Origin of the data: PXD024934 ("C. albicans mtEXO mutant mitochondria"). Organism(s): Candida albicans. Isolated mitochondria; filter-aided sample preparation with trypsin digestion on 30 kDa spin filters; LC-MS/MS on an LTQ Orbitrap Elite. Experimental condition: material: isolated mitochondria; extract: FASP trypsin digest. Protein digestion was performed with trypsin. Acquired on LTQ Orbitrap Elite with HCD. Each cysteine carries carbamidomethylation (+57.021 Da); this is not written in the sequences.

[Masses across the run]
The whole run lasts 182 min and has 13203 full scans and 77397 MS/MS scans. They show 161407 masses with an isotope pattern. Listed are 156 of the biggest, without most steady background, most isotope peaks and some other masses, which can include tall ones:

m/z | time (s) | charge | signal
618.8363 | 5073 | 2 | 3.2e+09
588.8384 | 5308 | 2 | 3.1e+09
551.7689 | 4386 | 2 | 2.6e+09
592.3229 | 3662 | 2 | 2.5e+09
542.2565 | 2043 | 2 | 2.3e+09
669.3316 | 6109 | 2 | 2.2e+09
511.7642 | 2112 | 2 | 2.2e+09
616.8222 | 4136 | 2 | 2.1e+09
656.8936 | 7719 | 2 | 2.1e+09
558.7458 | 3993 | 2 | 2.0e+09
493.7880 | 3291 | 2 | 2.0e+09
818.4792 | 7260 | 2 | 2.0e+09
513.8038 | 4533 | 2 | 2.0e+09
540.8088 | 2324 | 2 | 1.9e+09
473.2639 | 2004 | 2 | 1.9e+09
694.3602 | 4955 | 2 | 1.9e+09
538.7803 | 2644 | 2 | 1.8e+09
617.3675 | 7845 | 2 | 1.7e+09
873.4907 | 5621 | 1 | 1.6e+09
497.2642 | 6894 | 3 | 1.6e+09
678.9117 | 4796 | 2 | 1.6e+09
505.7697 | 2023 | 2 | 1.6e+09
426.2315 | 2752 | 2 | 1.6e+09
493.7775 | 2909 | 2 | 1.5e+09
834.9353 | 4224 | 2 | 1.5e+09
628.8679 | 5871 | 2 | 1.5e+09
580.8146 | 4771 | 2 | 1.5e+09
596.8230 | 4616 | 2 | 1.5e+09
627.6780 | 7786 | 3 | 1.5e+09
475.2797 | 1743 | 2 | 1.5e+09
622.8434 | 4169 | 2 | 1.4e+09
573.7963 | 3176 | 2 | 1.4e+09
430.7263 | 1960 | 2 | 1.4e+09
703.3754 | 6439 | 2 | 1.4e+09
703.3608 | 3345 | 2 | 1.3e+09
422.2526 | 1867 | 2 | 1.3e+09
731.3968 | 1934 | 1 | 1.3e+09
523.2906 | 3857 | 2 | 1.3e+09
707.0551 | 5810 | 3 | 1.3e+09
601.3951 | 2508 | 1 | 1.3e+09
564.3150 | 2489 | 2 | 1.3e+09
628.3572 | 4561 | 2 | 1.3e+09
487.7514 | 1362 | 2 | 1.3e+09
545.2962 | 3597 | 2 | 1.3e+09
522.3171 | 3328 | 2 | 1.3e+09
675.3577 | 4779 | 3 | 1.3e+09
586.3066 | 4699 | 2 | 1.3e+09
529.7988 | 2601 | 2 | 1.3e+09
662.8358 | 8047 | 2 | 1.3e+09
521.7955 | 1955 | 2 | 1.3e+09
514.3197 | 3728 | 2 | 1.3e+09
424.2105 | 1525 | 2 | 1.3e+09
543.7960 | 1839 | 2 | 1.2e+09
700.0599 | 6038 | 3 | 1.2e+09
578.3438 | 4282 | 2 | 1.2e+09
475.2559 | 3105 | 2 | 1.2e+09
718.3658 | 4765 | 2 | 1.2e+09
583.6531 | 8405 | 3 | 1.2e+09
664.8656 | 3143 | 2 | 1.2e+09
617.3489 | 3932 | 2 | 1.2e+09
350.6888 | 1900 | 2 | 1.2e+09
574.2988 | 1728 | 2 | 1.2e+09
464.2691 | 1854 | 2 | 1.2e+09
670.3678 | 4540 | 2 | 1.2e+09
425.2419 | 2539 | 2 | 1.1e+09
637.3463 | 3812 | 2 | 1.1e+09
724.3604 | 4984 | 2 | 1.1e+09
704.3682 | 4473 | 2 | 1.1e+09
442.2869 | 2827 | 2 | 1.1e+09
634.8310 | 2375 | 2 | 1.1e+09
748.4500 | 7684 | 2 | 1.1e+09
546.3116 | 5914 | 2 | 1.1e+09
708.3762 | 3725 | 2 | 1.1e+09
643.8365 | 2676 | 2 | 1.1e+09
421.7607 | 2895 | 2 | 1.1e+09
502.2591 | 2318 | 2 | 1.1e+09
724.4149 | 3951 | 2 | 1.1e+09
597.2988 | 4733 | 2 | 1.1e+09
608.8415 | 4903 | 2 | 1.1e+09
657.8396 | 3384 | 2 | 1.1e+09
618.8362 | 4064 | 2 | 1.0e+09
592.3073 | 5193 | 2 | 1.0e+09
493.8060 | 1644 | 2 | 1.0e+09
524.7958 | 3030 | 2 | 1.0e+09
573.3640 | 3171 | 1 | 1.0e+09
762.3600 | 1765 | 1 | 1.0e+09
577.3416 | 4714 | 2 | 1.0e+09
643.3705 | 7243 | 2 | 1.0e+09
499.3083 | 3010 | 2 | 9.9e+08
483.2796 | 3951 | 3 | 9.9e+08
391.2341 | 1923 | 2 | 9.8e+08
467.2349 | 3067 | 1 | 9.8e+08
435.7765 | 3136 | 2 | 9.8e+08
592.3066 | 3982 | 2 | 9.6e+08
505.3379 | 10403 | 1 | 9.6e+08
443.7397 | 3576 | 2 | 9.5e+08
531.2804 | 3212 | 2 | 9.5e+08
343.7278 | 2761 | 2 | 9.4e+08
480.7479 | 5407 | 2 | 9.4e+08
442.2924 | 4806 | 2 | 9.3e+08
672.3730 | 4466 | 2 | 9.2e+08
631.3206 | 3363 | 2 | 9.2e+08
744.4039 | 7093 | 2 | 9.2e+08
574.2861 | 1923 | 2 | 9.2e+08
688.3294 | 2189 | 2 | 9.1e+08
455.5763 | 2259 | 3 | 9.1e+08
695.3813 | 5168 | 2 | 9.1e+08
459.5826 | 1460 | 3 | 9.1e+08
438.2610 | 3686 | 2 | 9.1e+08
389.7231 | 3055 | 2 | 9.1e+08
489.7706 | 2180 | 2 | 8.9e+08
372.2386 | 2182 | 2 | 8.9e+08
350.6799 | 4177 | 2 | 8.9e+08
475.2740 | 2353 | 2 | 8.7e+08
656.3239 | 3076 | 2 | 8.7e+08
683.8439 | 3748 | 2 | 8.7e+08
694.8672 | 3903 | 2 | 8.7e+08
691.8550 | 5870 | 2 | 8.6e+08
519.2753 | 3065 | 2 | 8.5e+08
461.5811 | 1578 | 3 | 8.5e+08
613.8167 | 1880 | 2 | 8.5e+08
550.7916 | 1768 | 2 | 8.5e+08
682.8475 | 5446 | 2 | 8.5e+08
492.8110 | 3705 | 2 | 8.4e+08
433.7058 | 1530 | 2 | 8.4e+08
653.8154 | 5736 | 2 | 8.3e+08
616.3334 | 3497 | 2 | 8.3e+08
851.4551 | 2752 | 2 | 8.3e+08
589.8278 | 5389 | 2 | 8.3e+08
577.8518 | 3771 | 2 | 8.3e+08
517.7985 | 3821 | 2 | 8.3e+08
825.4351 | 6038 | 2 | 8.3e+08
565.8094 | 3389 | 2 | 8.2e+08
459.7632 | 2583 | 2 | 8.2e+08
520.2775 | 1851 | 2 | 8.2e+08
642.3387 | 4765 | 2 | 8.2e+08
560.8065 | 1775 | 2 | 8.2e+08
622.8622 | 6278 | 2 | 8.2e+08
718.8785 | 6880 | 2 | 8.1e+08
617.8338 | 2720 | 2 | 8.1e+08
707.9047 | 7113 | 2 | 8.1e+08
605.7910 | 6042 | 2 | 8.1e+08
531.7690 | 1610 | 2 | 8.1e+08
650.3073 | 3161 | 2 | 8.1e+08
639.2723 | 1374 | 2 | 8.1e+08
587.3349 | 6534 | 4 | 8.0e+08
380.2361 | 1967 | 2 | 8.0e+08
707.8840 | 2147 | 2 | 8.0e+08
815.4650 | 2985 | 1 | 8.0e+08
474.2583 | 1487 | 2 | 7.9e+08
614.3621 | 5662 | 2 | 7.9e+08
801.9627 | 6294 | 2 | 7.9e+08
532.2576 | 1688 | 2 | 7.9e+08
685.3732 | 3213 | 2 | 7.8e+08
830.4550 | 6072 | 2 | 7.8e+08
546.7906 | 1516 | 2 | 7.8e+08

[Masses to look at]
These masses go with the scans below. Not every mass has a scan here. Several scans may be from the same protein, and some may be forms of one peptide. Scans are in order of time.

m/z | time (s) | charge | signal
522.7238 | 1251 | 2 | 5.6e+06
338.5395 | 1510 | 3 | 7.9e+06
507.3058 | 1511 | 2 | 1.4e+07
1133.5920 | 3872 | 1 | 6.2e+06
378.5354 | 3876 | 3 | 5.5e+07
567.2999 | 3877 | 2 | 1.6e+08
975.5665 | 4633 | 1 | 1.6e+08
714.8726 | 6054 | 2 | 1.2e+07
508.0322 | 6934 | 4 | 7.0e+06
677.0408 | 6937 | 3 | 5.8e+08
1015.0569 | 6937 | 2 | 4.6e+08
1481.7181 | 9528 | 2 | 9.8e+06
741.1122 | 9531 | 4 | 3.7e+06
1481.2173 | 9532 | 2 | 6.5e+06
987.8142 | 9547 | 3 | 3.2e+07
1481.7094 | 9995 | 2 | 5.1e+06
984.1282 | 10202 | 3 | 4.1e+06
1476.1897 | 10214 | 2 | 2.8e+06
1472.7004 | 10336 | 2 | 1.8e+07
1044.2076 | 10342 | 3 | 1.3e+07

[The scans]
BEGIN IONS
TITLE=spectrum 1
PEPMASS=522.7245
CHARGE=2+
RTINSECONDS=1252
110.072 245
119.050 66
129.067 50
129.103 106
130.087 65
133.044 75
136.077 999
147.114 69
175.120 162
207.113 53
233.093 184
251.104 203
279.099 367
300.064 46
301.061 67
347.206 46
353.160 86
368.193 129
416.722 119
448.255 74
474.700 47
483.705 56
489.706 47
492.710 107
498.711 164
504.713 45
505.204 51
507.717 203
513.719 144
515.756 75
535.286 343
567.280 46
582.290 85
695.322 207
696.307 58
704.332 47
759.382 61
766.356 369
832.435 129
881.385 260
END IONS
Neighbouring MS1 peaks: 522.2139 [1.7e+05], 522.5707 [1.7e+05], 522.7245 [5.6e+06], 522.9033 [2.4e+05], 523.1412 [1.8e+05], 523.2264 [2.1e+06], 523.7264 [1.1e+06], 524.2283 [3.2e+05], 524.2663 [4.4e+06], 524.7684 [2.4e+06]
Best match: YDACSTTAR
Confidence: very strong
From: Ketol-acid reductoisomerase, mitochondrial (ILV5, A0A1D8PPG7)
Peak assignments:
* 133.044 = Imm-C(cam)
* 136.077 = Imm-Y
* 175.120 = y1
* 251.104 = a2
* 279.099 = b2
* 347.206 = y3
* 448.255 = y4
* 513.719 = precursor-H2O^2+
* 535.286 = y5
* 695.322 = y6
* 766.356 = y7
* 881.385 = y8

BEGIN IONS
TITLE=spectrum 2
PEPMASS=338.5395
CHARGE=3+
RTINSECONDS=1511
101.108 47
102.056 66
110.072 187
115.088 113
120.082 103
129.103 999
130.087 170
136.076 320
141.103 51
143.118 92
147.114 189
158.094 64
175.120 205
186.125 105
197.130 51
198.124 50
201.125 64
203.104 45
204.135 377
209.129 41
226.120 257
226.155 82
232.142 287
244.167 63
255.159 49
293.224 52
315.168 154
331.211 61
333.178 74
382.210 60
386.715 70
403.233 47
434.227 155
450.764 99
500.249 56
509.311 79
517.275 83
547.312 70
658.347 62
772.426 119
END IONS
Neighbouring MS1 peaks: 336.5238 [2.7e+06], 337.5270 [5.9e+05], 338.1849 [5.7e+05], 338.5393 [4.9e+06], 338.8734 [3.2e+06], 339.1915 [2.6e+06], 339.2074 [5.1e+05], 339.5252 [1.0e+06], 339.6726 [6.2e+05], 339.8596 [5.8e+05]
Best match: IKPQLTEGK
Confidence: very strong
From: Ketol-acid reductoisomerase, mitochondrial (ILV5, A0A1D8PPG7)
Peak assignments:
* 101.108 = Imm-K
* 102.056 = Imm-E
* 129.103 = y1-H2O
* 130.087 = y1-NH3
* 147.114 = y1
* 186.125 = y2-H2O
* 204.135 = y2
* 315.168 = y3-H2O
* 333.178 = y3
* 386.715 = y7^2+
* 434.227 = y4
* 450.764 = y8^2+
* 547.312 = y5
* 658.347 = y6-NH3
* 772.426 = y7

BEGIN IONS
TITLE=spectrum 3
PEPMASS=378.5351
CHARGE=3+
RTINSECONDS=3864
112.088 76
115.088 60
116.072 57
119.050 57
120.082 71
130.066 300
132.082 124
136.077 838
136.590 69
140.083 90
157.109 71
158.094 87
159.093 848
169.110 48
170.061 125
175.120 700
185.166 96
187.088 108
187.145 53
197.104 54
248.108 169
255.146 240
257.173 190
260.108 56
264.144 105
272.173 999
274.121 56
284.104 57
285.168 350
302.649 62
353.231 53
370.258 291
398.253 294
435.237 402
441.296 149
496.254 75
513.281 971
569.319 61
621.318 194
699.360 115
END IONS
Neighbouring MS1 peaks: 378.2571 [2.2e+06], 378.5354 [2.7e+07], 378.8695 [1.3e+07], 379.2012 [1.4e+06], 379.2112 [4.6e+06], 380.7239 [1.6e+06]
Best match: RGALDWYPR
Confidence: very strong
From: Ketol-acid reductoisomerase, mitochondrial (ILV5, A0A1D8PPG7)
Peak assignments:
* 112.088 = Imm-R-NH3
* 136.077 = Imm-Y
* 136.590 = y2^2+
* 157.109 = y1-H2O
* 158.094 = y1-NH3
* 159.093 = Imm-W
* 175.120 = y1
* 197.104 = b2-NH3
* 255.146 = y2-NH3
* 257.173 = a3
* 272.173 = y2
* 285.168 = b3
* 302.649 = y4-NH3^2+
* 370.258 = a4
* 398.253 = b4
* 435.237 = y3
* 496.254 = b5-NH3
* 513.281 = b5
* 621.318 = y4
* 699.360 = b6

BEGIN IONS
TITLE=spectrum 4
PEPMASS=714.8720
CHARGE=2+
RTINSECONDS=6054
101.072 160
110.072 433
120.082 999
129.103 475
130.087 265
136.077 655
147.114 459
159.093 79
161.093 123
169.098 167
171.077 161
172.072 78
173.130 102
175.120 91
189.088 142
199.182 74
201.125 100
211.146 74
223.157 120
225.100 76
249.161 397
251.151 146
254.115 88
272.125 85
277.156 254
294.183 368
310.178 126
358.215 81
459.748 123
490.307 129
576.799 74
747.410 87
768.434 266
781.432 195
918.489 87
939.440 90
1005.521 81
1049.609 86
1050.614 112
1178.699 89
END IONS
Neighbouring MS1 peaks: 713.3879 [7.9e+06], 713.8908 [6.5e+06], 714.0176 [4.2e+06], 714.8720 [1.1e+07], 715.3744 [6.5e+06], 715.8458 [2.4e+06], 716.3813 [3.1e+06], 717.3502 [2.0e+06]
Best match: LYFSHGFSPVFK
Confidence: very strong
From: Ketol-acid reductoisomerase, mitochondrial (ILV5, A0A1D8PPG7)
Peak assignments:
* 110.072 = Imm-H
* 120.082 = Imm-F
* 129.103 = y1-H2O
* 130.087 = y1-NH3
* 136.077 = Imm-Y
* 147.114 = y1
* 225.100 = int SH
* 249.161 = a2
* 277.156 = b2
* 294.183 = y2
* 459.748 = y8^2+
* 490.307 = y4
* 576.799 = y10^2+
* 781.432 = y7
* 918.489 = y8
* 939.440 = b8
* 1005.521 = y9

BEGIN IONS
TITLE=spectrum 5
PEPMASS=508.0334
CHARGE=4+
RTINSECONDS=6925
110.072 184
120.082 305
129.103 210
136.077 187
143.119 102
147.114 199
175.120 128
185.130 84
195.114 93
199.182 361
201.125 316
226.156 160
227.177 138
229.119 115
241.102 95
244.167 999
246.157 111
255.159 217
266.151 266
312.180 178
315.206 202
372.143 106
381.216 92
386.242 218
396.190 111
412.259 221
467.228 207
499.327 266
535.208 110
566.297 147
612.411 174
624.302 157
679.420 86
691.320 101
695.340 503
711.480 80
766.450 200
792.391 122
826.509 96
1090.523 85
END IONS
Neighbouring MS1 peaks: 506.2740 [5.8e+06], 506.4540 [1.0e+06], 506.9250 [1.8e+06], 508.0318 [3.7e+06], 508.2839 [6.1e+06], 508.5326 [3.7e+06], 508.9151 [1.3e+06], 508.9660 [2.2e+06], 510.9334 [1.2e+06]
Best match: DLTHVEPPSNIDVILAAPK
Confidence: very strong
From: Ketol-acid reductoisomerase, mitochondrial (ILV5, A0A1D8PPG7)
Peak assignments:
* 110.072 = Imm-H
* 129.103 = y1-H2O
* 147.114 = y1
* 185.130 = int LA
* 195.114 = int PP
* 199.182 = int IL-CO
* 201.125 = a2
* 226.156 = y2-H2O
* 227.177 = int IL
* 229.119 = b2
* 244.167 = y2
* 315.206 = y3
* 386.242 = y4
* 396.190 = int PPSN
* 467.228 = b4
* 499.327 = y5
* 566.297 = b5
* 612.411 = y6
* 624.302 = int PPSNID
* 695.340 = b6
* 711.480 = y7
* 792.391 = b7
* 826.509 = y8
* 1090.523 = b10

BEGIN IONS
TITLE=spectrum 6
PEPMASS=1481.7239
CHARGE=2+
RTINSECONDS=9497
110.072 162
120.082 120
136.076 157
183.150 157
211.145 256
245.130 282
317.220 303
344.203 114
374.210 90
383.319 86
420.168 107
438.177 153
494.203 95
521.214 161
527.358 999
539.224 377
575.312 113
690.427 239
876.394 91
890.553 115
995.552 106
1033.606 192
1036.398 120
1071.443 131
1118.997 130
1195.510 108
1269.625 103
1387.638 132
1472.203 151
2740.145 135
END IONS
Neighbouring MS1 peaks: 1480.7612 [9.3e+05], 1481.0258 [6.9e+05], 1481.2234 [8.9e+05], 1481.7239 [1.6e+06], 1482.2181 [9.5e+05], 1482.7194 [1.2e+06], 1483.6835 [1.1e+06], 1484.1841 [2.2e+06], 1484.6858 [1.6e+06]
Best match: ENGHTPSEAFNETVEEATQSLYPLIGK via the M+1 peak
Confidence: weak
From: Ketol-acid reductoisomerase, mitochondrial (ILV5, A0A1D8PPG7), if the peptide is right
Peak assignments:
* 110.072 = Imm-H
* 120.082 = Imm-F
* 136.076 = Imm-Y
* 183.150 = int PL-CO
* 211.145 = int PL
* 317.220 = y3
* 374.210 = int LYP
* 420.168 = b4-H2O
* 438.177 = b4
* 521.214 = b5-H2O
* 527.358 = y5
* 539.224 = b5
* 690.427 = y6
* 1071.443 = b20-NH3^2+
* 1472.203 = precursor-H2O^2+

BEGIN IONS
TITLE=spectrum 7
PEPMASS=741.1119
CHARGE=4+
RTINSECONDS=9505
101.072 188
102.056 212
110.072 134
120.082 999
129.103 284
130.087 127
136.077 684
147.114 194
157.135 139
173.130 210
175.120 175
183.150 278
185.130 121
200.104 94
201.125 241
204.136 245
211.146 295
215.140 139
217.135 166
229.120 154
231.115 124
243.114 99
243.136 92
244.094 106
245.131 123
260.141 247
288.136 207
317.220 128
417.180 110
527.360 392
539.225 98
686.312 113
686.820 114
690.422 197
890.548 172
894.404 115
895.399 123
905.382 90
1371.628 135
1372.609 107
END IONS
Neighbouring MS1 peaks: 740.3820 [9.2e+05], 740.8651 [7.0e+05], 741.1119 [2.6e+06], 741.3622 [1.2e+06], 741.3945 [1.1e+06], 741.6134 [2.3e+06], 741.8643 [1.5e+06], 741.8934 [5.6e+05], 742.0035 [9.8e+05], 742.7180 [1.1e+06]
Best match: ENGHTPSEAFNETVEEATQSLYPLIGK
Confidence: strong
From: Ketol-acid reductoisomerase, mitochondrial (ILV5, A0A1D8PPG7)
Peak assignments:
* 101.072 = Imm-Q
* 102.056 = a1
* 110.072 = Imm-H
* 120.082 = Imm-F
* 129.103 = y1-H2O
* 130.087 = y1-NH3
* 136.077 = Imm-Y
* 147.114 = y1
* 173.130 = int TV-CO
* 183.150 = int PL-CO
* 201.125 = int TV
* 204.136 = y2
* 211.146 = int PL
* 229.120 = int VE
* 244.094 = b2
* 317.220 = y3
* 527.360 = y5
* 539.225 = b5
* 690.422 = y6
* 890.548 = y8
* 905.382 = b9-H2O

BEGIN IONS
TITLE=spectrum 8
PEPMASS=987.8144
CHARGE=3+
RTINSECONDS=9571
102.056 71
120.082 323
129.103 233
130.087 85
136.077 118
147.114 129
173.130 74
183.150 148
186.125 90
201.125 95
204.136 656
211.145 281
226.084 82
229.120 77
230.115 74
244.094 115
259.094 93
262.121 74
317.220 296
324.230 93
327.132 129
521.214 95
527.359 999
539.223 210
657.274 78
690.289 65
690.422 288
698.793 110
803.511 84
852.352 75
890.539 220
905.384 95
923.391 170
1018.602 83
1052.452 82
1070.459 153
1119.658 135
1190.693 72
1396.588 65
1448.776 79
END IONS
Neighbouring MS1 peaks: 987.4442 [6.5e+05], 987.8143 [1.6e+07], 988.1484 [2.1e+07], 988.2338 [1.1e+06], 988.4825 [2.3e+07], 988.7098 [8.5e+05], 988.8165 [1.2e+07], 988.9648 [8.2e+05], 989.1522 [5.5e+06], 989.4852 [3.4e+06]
The same neutral mass as scan 7, at another charge. The peaks in common include scan 7's b2, b5, y1, y2, y3, y5, y6 and y8.
Best match: ENGHTPSEAFNETVEEATQSLYPLIGK
Confidence: very strong
From: Ketol-acid reductoisomerase, mitochondrial (ILV5, A0A1D8PPG7)
Peak assignments:
* 102.056 = a1
* 120.082 = Imm-F
* 129.103 = y1-H2O
* 130.087 = y1-NH3
* 136.077 = Imm-Y
* 147.114 = y1
* 173.130 = int TV-CO
* 183.150 = int PL-CO
* 186.125 = y2-H2O
* 201.125 = int TV
* 204.136 = y2
* 211.145 = int PL
* 226.084 = b2-H2O
* 229.120 = int VE
* 230.115 = int TQ
* 244.094 = b2
* 259.094 = int EE
* 262.121 = int FN
* 317.220 = y3
* 324.230 = int PLI
* 521.214 = b5-H2O
* 527.359 = y5
* 539.223 = b5
* 657.274 = b12^2+
* 690.422 = y6
* 698.793 = b13-H2O^2+
* 803.511 = y7
* 852.352 = b8
* 890.539 = y8
* 905.384 = b9-H2O
* 923.391 = b9
* 1018.602 = y9
* 1052.452 = b10-H2O
* 1070.459 = b10
* 1119.658 = y10
* 1190.693 = y11
* 1396.588 = b13-H2O
* 1448.776 = y13

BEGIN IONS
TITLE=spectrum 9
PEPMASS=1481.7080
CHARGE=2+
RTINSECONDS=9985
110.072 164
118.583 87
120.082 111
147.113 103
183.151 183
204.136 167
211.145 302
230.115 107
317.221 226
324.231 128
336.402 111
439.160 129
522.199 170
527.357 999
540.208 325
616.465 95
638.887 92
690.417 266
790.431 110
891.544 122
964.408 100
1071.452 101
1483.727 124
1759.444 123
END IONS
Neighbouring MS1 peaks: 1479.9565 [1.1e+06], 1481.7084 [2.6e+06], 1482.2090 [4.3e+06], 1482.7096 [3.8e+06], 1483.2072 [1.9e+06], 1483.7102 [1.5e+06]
Against scan 8, the neutral mass is about 0.98 Da heavier. Shared peaks include scan 8's y1, y2, y3, y5 and y6. Moved by the same mass: scan 8's b5 to 540.208, b10 to 1071.452.
Best match: EN(+0.98)GHTPSEAFNETVEEATQSLYPLIGK
Confidence: strong
From: Ketol-acid reductoisomerase, mitochondrial (ILV5, A0A1D8PPG7)
Peak assignments:
* 110.072 = Imm-H
* 120.082 = Imm-F
* 147.113 = y1
* 183.151 = int PL-CO
* 204.136 = y2
* 211.145 = int PL
* 230.115 = int TQ
* 317.221 = y3
* 324.231 = int PLI
* 439.160 = b4
* 522.199 = b5-H2O
* 527.357 = y5
* 540.208 = b5
* 690.417 = y6
* 964.408 = b18-NH3^2+
* 1071.452 = b10

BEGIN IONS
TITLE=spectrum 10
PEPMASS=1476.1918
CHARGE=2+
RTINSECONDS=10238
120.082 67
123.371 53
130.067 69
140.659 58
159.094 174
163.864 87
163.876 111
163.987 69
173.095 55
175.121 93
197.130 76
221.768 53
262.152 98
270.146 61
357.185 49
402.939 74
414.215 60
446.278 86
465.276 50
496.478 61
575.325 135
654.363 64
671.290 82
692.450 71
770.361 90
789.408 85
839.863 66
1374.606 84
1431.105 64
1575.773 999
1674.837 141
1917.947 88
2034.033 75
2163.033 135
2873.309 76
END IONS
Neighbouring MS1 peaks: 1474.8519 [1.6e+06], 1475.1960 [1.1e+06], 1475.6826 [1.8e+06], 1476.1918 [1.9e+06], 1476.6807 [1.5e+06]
Best match: GSSWEAAVEDGWVPGENLFEVDEAISR via the M+2 peak
Confidence: strong
From: Ketol-acid reductoisomerase, mitochondrial (ILV5, A0A1D8PPG7)
Peak assignments:
* 120.082 = Imm-F
* 159.094 = Imm-W
* 175.121 = y1
* 197.130 = int VP
* 262.152 = y2
* 446.278 = y4
* 575.325 = y5
* 671.290 = b7-H2O
* 770.361 = b8-H2O
* 789.408 = y7
* 1374.606 = b13
* 1575.773 = y14
* 1674.837 = y15
* 1917.947 = y17

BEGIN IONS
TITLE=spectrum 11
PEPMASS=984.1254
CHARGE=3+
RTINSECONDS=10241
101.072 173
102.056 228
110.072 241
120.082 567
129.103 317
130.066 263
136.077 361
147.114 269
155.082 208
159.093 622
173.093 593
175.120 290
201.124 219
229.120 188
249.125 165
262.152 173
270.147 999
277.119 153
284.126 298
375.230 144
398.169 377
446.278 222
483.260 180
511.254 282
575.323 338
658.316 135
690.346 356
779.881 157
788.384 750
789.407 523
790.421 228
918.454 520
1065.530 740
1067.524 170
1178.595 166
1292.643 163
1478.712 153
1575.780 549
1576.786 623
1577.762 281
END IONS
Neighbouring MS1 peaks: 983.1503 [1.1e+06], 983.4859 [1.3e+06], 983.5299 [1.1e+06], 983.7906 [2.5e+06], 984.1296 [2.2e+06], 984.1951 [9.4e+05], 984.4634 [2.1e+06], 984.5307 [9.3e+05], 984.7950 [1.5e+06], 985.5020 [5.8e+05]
Best match: GSSWEAAVEDGWVPGENLFEVDEAISR via the M+1 peak
Confidence: very strong
From: Ketol-acid reductoisomerase, mitochondrial (ILV5, A0A1D8PPG7)
Peak assignments:
* 102.056 = Imm-E
* 120.082 = Imm-F
* 155.082 = int PG
* 159.093 = Imm-W
* 175.120 = y1
* 201.124 = int IS
* 229.120 = int VE
* 249.125 = int FE-CO
* 262.152 = y2
* 277.119 = int FE
* 284.126 = int PGE
* 375.230 = y3
* 398.169 = int PGEN
* 446.278 = y4
* 511.254 = int PGENL
* 575.323 = y5
* 690.346 = y6
* 779.881 = y14-NH3^2+
* 788.384 = y14^2+
* 789.407 = y7
* 918.454 = y8
* 1065.530 = y9
* 1178.595 = y10
* 1292.643 = y11
* 1478.712 = y13
* 1575.780 = y14
* 1576.786 = y14 isotope

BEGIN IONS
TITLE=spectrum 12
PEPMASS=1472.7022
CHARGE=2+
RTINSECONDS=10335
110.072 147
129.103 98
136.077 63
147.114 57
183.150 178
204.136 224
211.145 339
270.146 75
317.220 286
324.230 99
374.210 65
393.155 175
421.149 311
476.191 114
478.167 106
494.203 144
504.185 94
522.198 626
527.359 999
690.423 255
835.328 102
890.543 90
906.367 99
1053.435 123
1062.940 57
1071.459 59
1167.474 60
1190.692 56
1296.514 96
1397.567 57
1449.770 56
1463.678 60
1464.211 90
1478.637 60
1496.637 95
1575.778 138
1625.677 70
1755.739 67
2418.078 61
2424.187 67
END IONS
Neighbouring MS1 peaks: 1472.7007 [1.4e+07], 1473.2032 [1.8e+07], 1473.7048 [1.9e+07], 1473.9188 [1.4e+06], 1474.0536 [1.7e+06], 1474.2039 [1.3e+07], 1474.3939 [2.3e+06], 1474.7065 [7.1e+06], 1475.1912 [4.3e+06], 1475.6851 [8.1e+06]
Compared with scan 7, this peptide measures about 17.03 Da lighter. Recurring here: that scan's y1, y2, y3, y5, y6 and y8. Shifted by that mass: that scan's b5 to 522.198.
Best match: EN(-17.03)GHTPSEAFNETVEEATQSLYPLIGK
Confidence: moderate
From: Ketol-acid reductoisomerase, mitochondrial (ILV5, A0A1D8PPG7), if the peptide is right
Peak assignments:
* 110.072 = Imm-H
* 129.103 = y1-H2O
* 136.077 = Imm-Y
* 147.114 = y1
* 183.150 = int PL-CO
* 204.136 = y2
* 211.145 = int PL
* 317.220 = y3
* 324.230 = int PLI
* 374.210 = int LYP
* 393.155 = a4
* 421.149 = b4
* 494.203 = a5
* 504.185 = b5-H2O
* 522.198 = b5
* 527.359 = y5
* 690.423 = y6
* 835.328 = b8
* 890.543 = y8
* 906.367 = b9
* 1053.435 = b10
* 1062.940 = b20-NH3^2+
* 1071.459 = b20^2+
* 1167.474 = b11
* 1190.692 = y11
* 1296.514 = b12
* 1397.567 = b13
* 1478.637 = b14-H2O
* 1496.637 = b14
* 1625.677 = b15

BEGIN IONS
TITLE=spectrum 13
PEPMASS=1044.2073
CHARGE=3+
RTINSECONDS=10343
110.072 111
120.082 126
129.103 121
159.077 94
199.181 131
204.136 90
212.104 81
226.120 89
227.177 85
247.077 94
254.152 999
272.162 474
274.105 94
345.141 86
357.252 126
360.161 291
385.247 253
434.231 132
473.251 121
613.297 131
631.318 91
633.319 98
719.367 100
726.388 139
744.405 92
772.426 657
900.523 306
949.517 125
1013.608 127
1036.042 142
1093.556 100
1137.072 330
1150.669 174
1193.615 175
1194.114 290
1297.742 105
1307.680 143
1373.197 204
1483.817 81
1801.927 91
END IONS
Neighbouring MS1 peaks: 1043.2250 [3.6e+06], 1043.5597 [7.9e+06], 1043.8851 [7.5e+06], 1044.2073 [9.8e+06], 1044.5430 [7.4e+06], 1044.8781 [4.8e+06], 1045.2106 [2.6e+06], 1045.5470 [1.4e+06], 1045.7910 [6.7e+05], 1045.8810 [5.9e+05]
Best match: GTIIMDLLSDAAQSETWFHIKPQLTEGK via the M+1 peak
Confidence: very strong
From: Ketol-acid reductoisomerase, mitochondrial (ILV5, A0A1D8PPG7)
Peak assignments:
* 110.072 = Imm-H
* 120.082 = Imm-F
* 129.103 = y1-H2O
* 159.077 = b2
* 199.181 = int II-CO
* 204.136 = y2
* 226.120 = int PQ
* 227.177 = int II
* 247.077 = int MD
* 254.152 = b3-H2O
* 272.162 = b3
* 274.105 = int SDA
* 345.141 = int QSE
* 357.252 = a4
* 360.161 = int IMD
* 385.247 = b4
* 434.231 = y4
* 631.318 = b6
* 726.388 = b7-H2O
* 744.405 = b7
* 772.426 = y7
* 900.523 = y8
* 1013.608 = y9
* 1036.042 = y18^2+
* 1093.556 = y19^2+
* 1137.072 = y20^2+
* 1150.669 = y10
* 1193.615 = y21^2+
* 1194.114 = y21^2+ isotope
* 1297.742 = y11
* 1307.680 = y23^2+
* 1373.197 = y24^2+
* 1483.817 = y12

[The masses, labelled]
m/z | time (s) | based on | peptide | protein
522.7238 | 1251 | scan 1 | YDACSTTAR | ILV5
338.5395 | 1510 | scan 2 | IKPQLTEGK | ILV5
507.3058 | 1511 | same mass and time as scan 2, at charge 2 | IKPQLTEGK | ILV5
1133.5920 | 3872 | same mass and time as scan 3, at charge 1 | RGALDWYPR | ILV5
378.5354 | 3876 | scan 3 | RGALDWYPR | ILV5
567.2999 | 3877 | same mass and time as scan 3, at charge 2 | RGALDWYPR | ILV5
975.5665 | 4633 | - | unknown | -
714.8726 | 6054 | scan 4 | LYFSHGFSPVFK | ILV5
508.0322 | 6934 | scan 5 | DLTHVEPPSNIDVILAAPK | ILV5
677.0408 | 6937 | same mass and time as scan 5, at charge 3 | DLTHVEPPSNIDVILAAPK | ILV5
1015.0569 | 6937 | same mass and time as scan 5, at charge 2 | DLTHVEPPSNIDVILAAPK | ILV5
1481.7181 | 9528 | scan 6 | ENGHTPSEAFNETVEEATQSLYPLIGK via the M+1 peak (uncertain) | ILV5, if the peptide is right
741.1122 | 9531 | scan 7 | ENGHTPSEAFNETVEEATQSLYPLIGK | ILV5
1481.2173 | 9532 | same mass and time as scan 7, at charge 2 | ENGHTPSEAFNETVEEATQSLYPLIGK | ILV5
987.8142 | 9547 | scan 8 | ENGHTPSEAFNETVEEATQSLYPLIGK | ILV5
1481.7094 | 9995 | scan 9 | EN(+0.98)GHTPSEAFNETVEEATQSLYPLIGK | ILV5
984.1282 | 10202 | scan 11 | GSSWEAAVEDGWVPGENLFEVDEAISR via the M+1 peak | ILV5
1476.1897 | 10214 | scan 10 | GSSWEAAVEDGWVPGENLFEVDEAISR via the M+2 peak | ILV5
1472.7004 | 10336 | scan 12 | EN(-17.03)GHTPSEAFNETVEEATQSLYPLIGK (uncertain) | ILV5, if the peptide is right
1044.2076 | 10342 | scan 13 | GTIIMDLLSDAAQSETWFHIKPQLTEGK via the M+1 peak | ILV5

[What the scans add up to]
- Scans 1, 2, 3, 4, 5, 7, 8, 9, 10, 11 and 13: 8 peptides of Ketol-acid reductoisomerase, mitochondrial (ILV5, A0A1D8PPG7). These scans cover residues 116-170, 172-202, 285-311 and 318-335 of its 400 residues. Scans 6 and 12 may belong here too.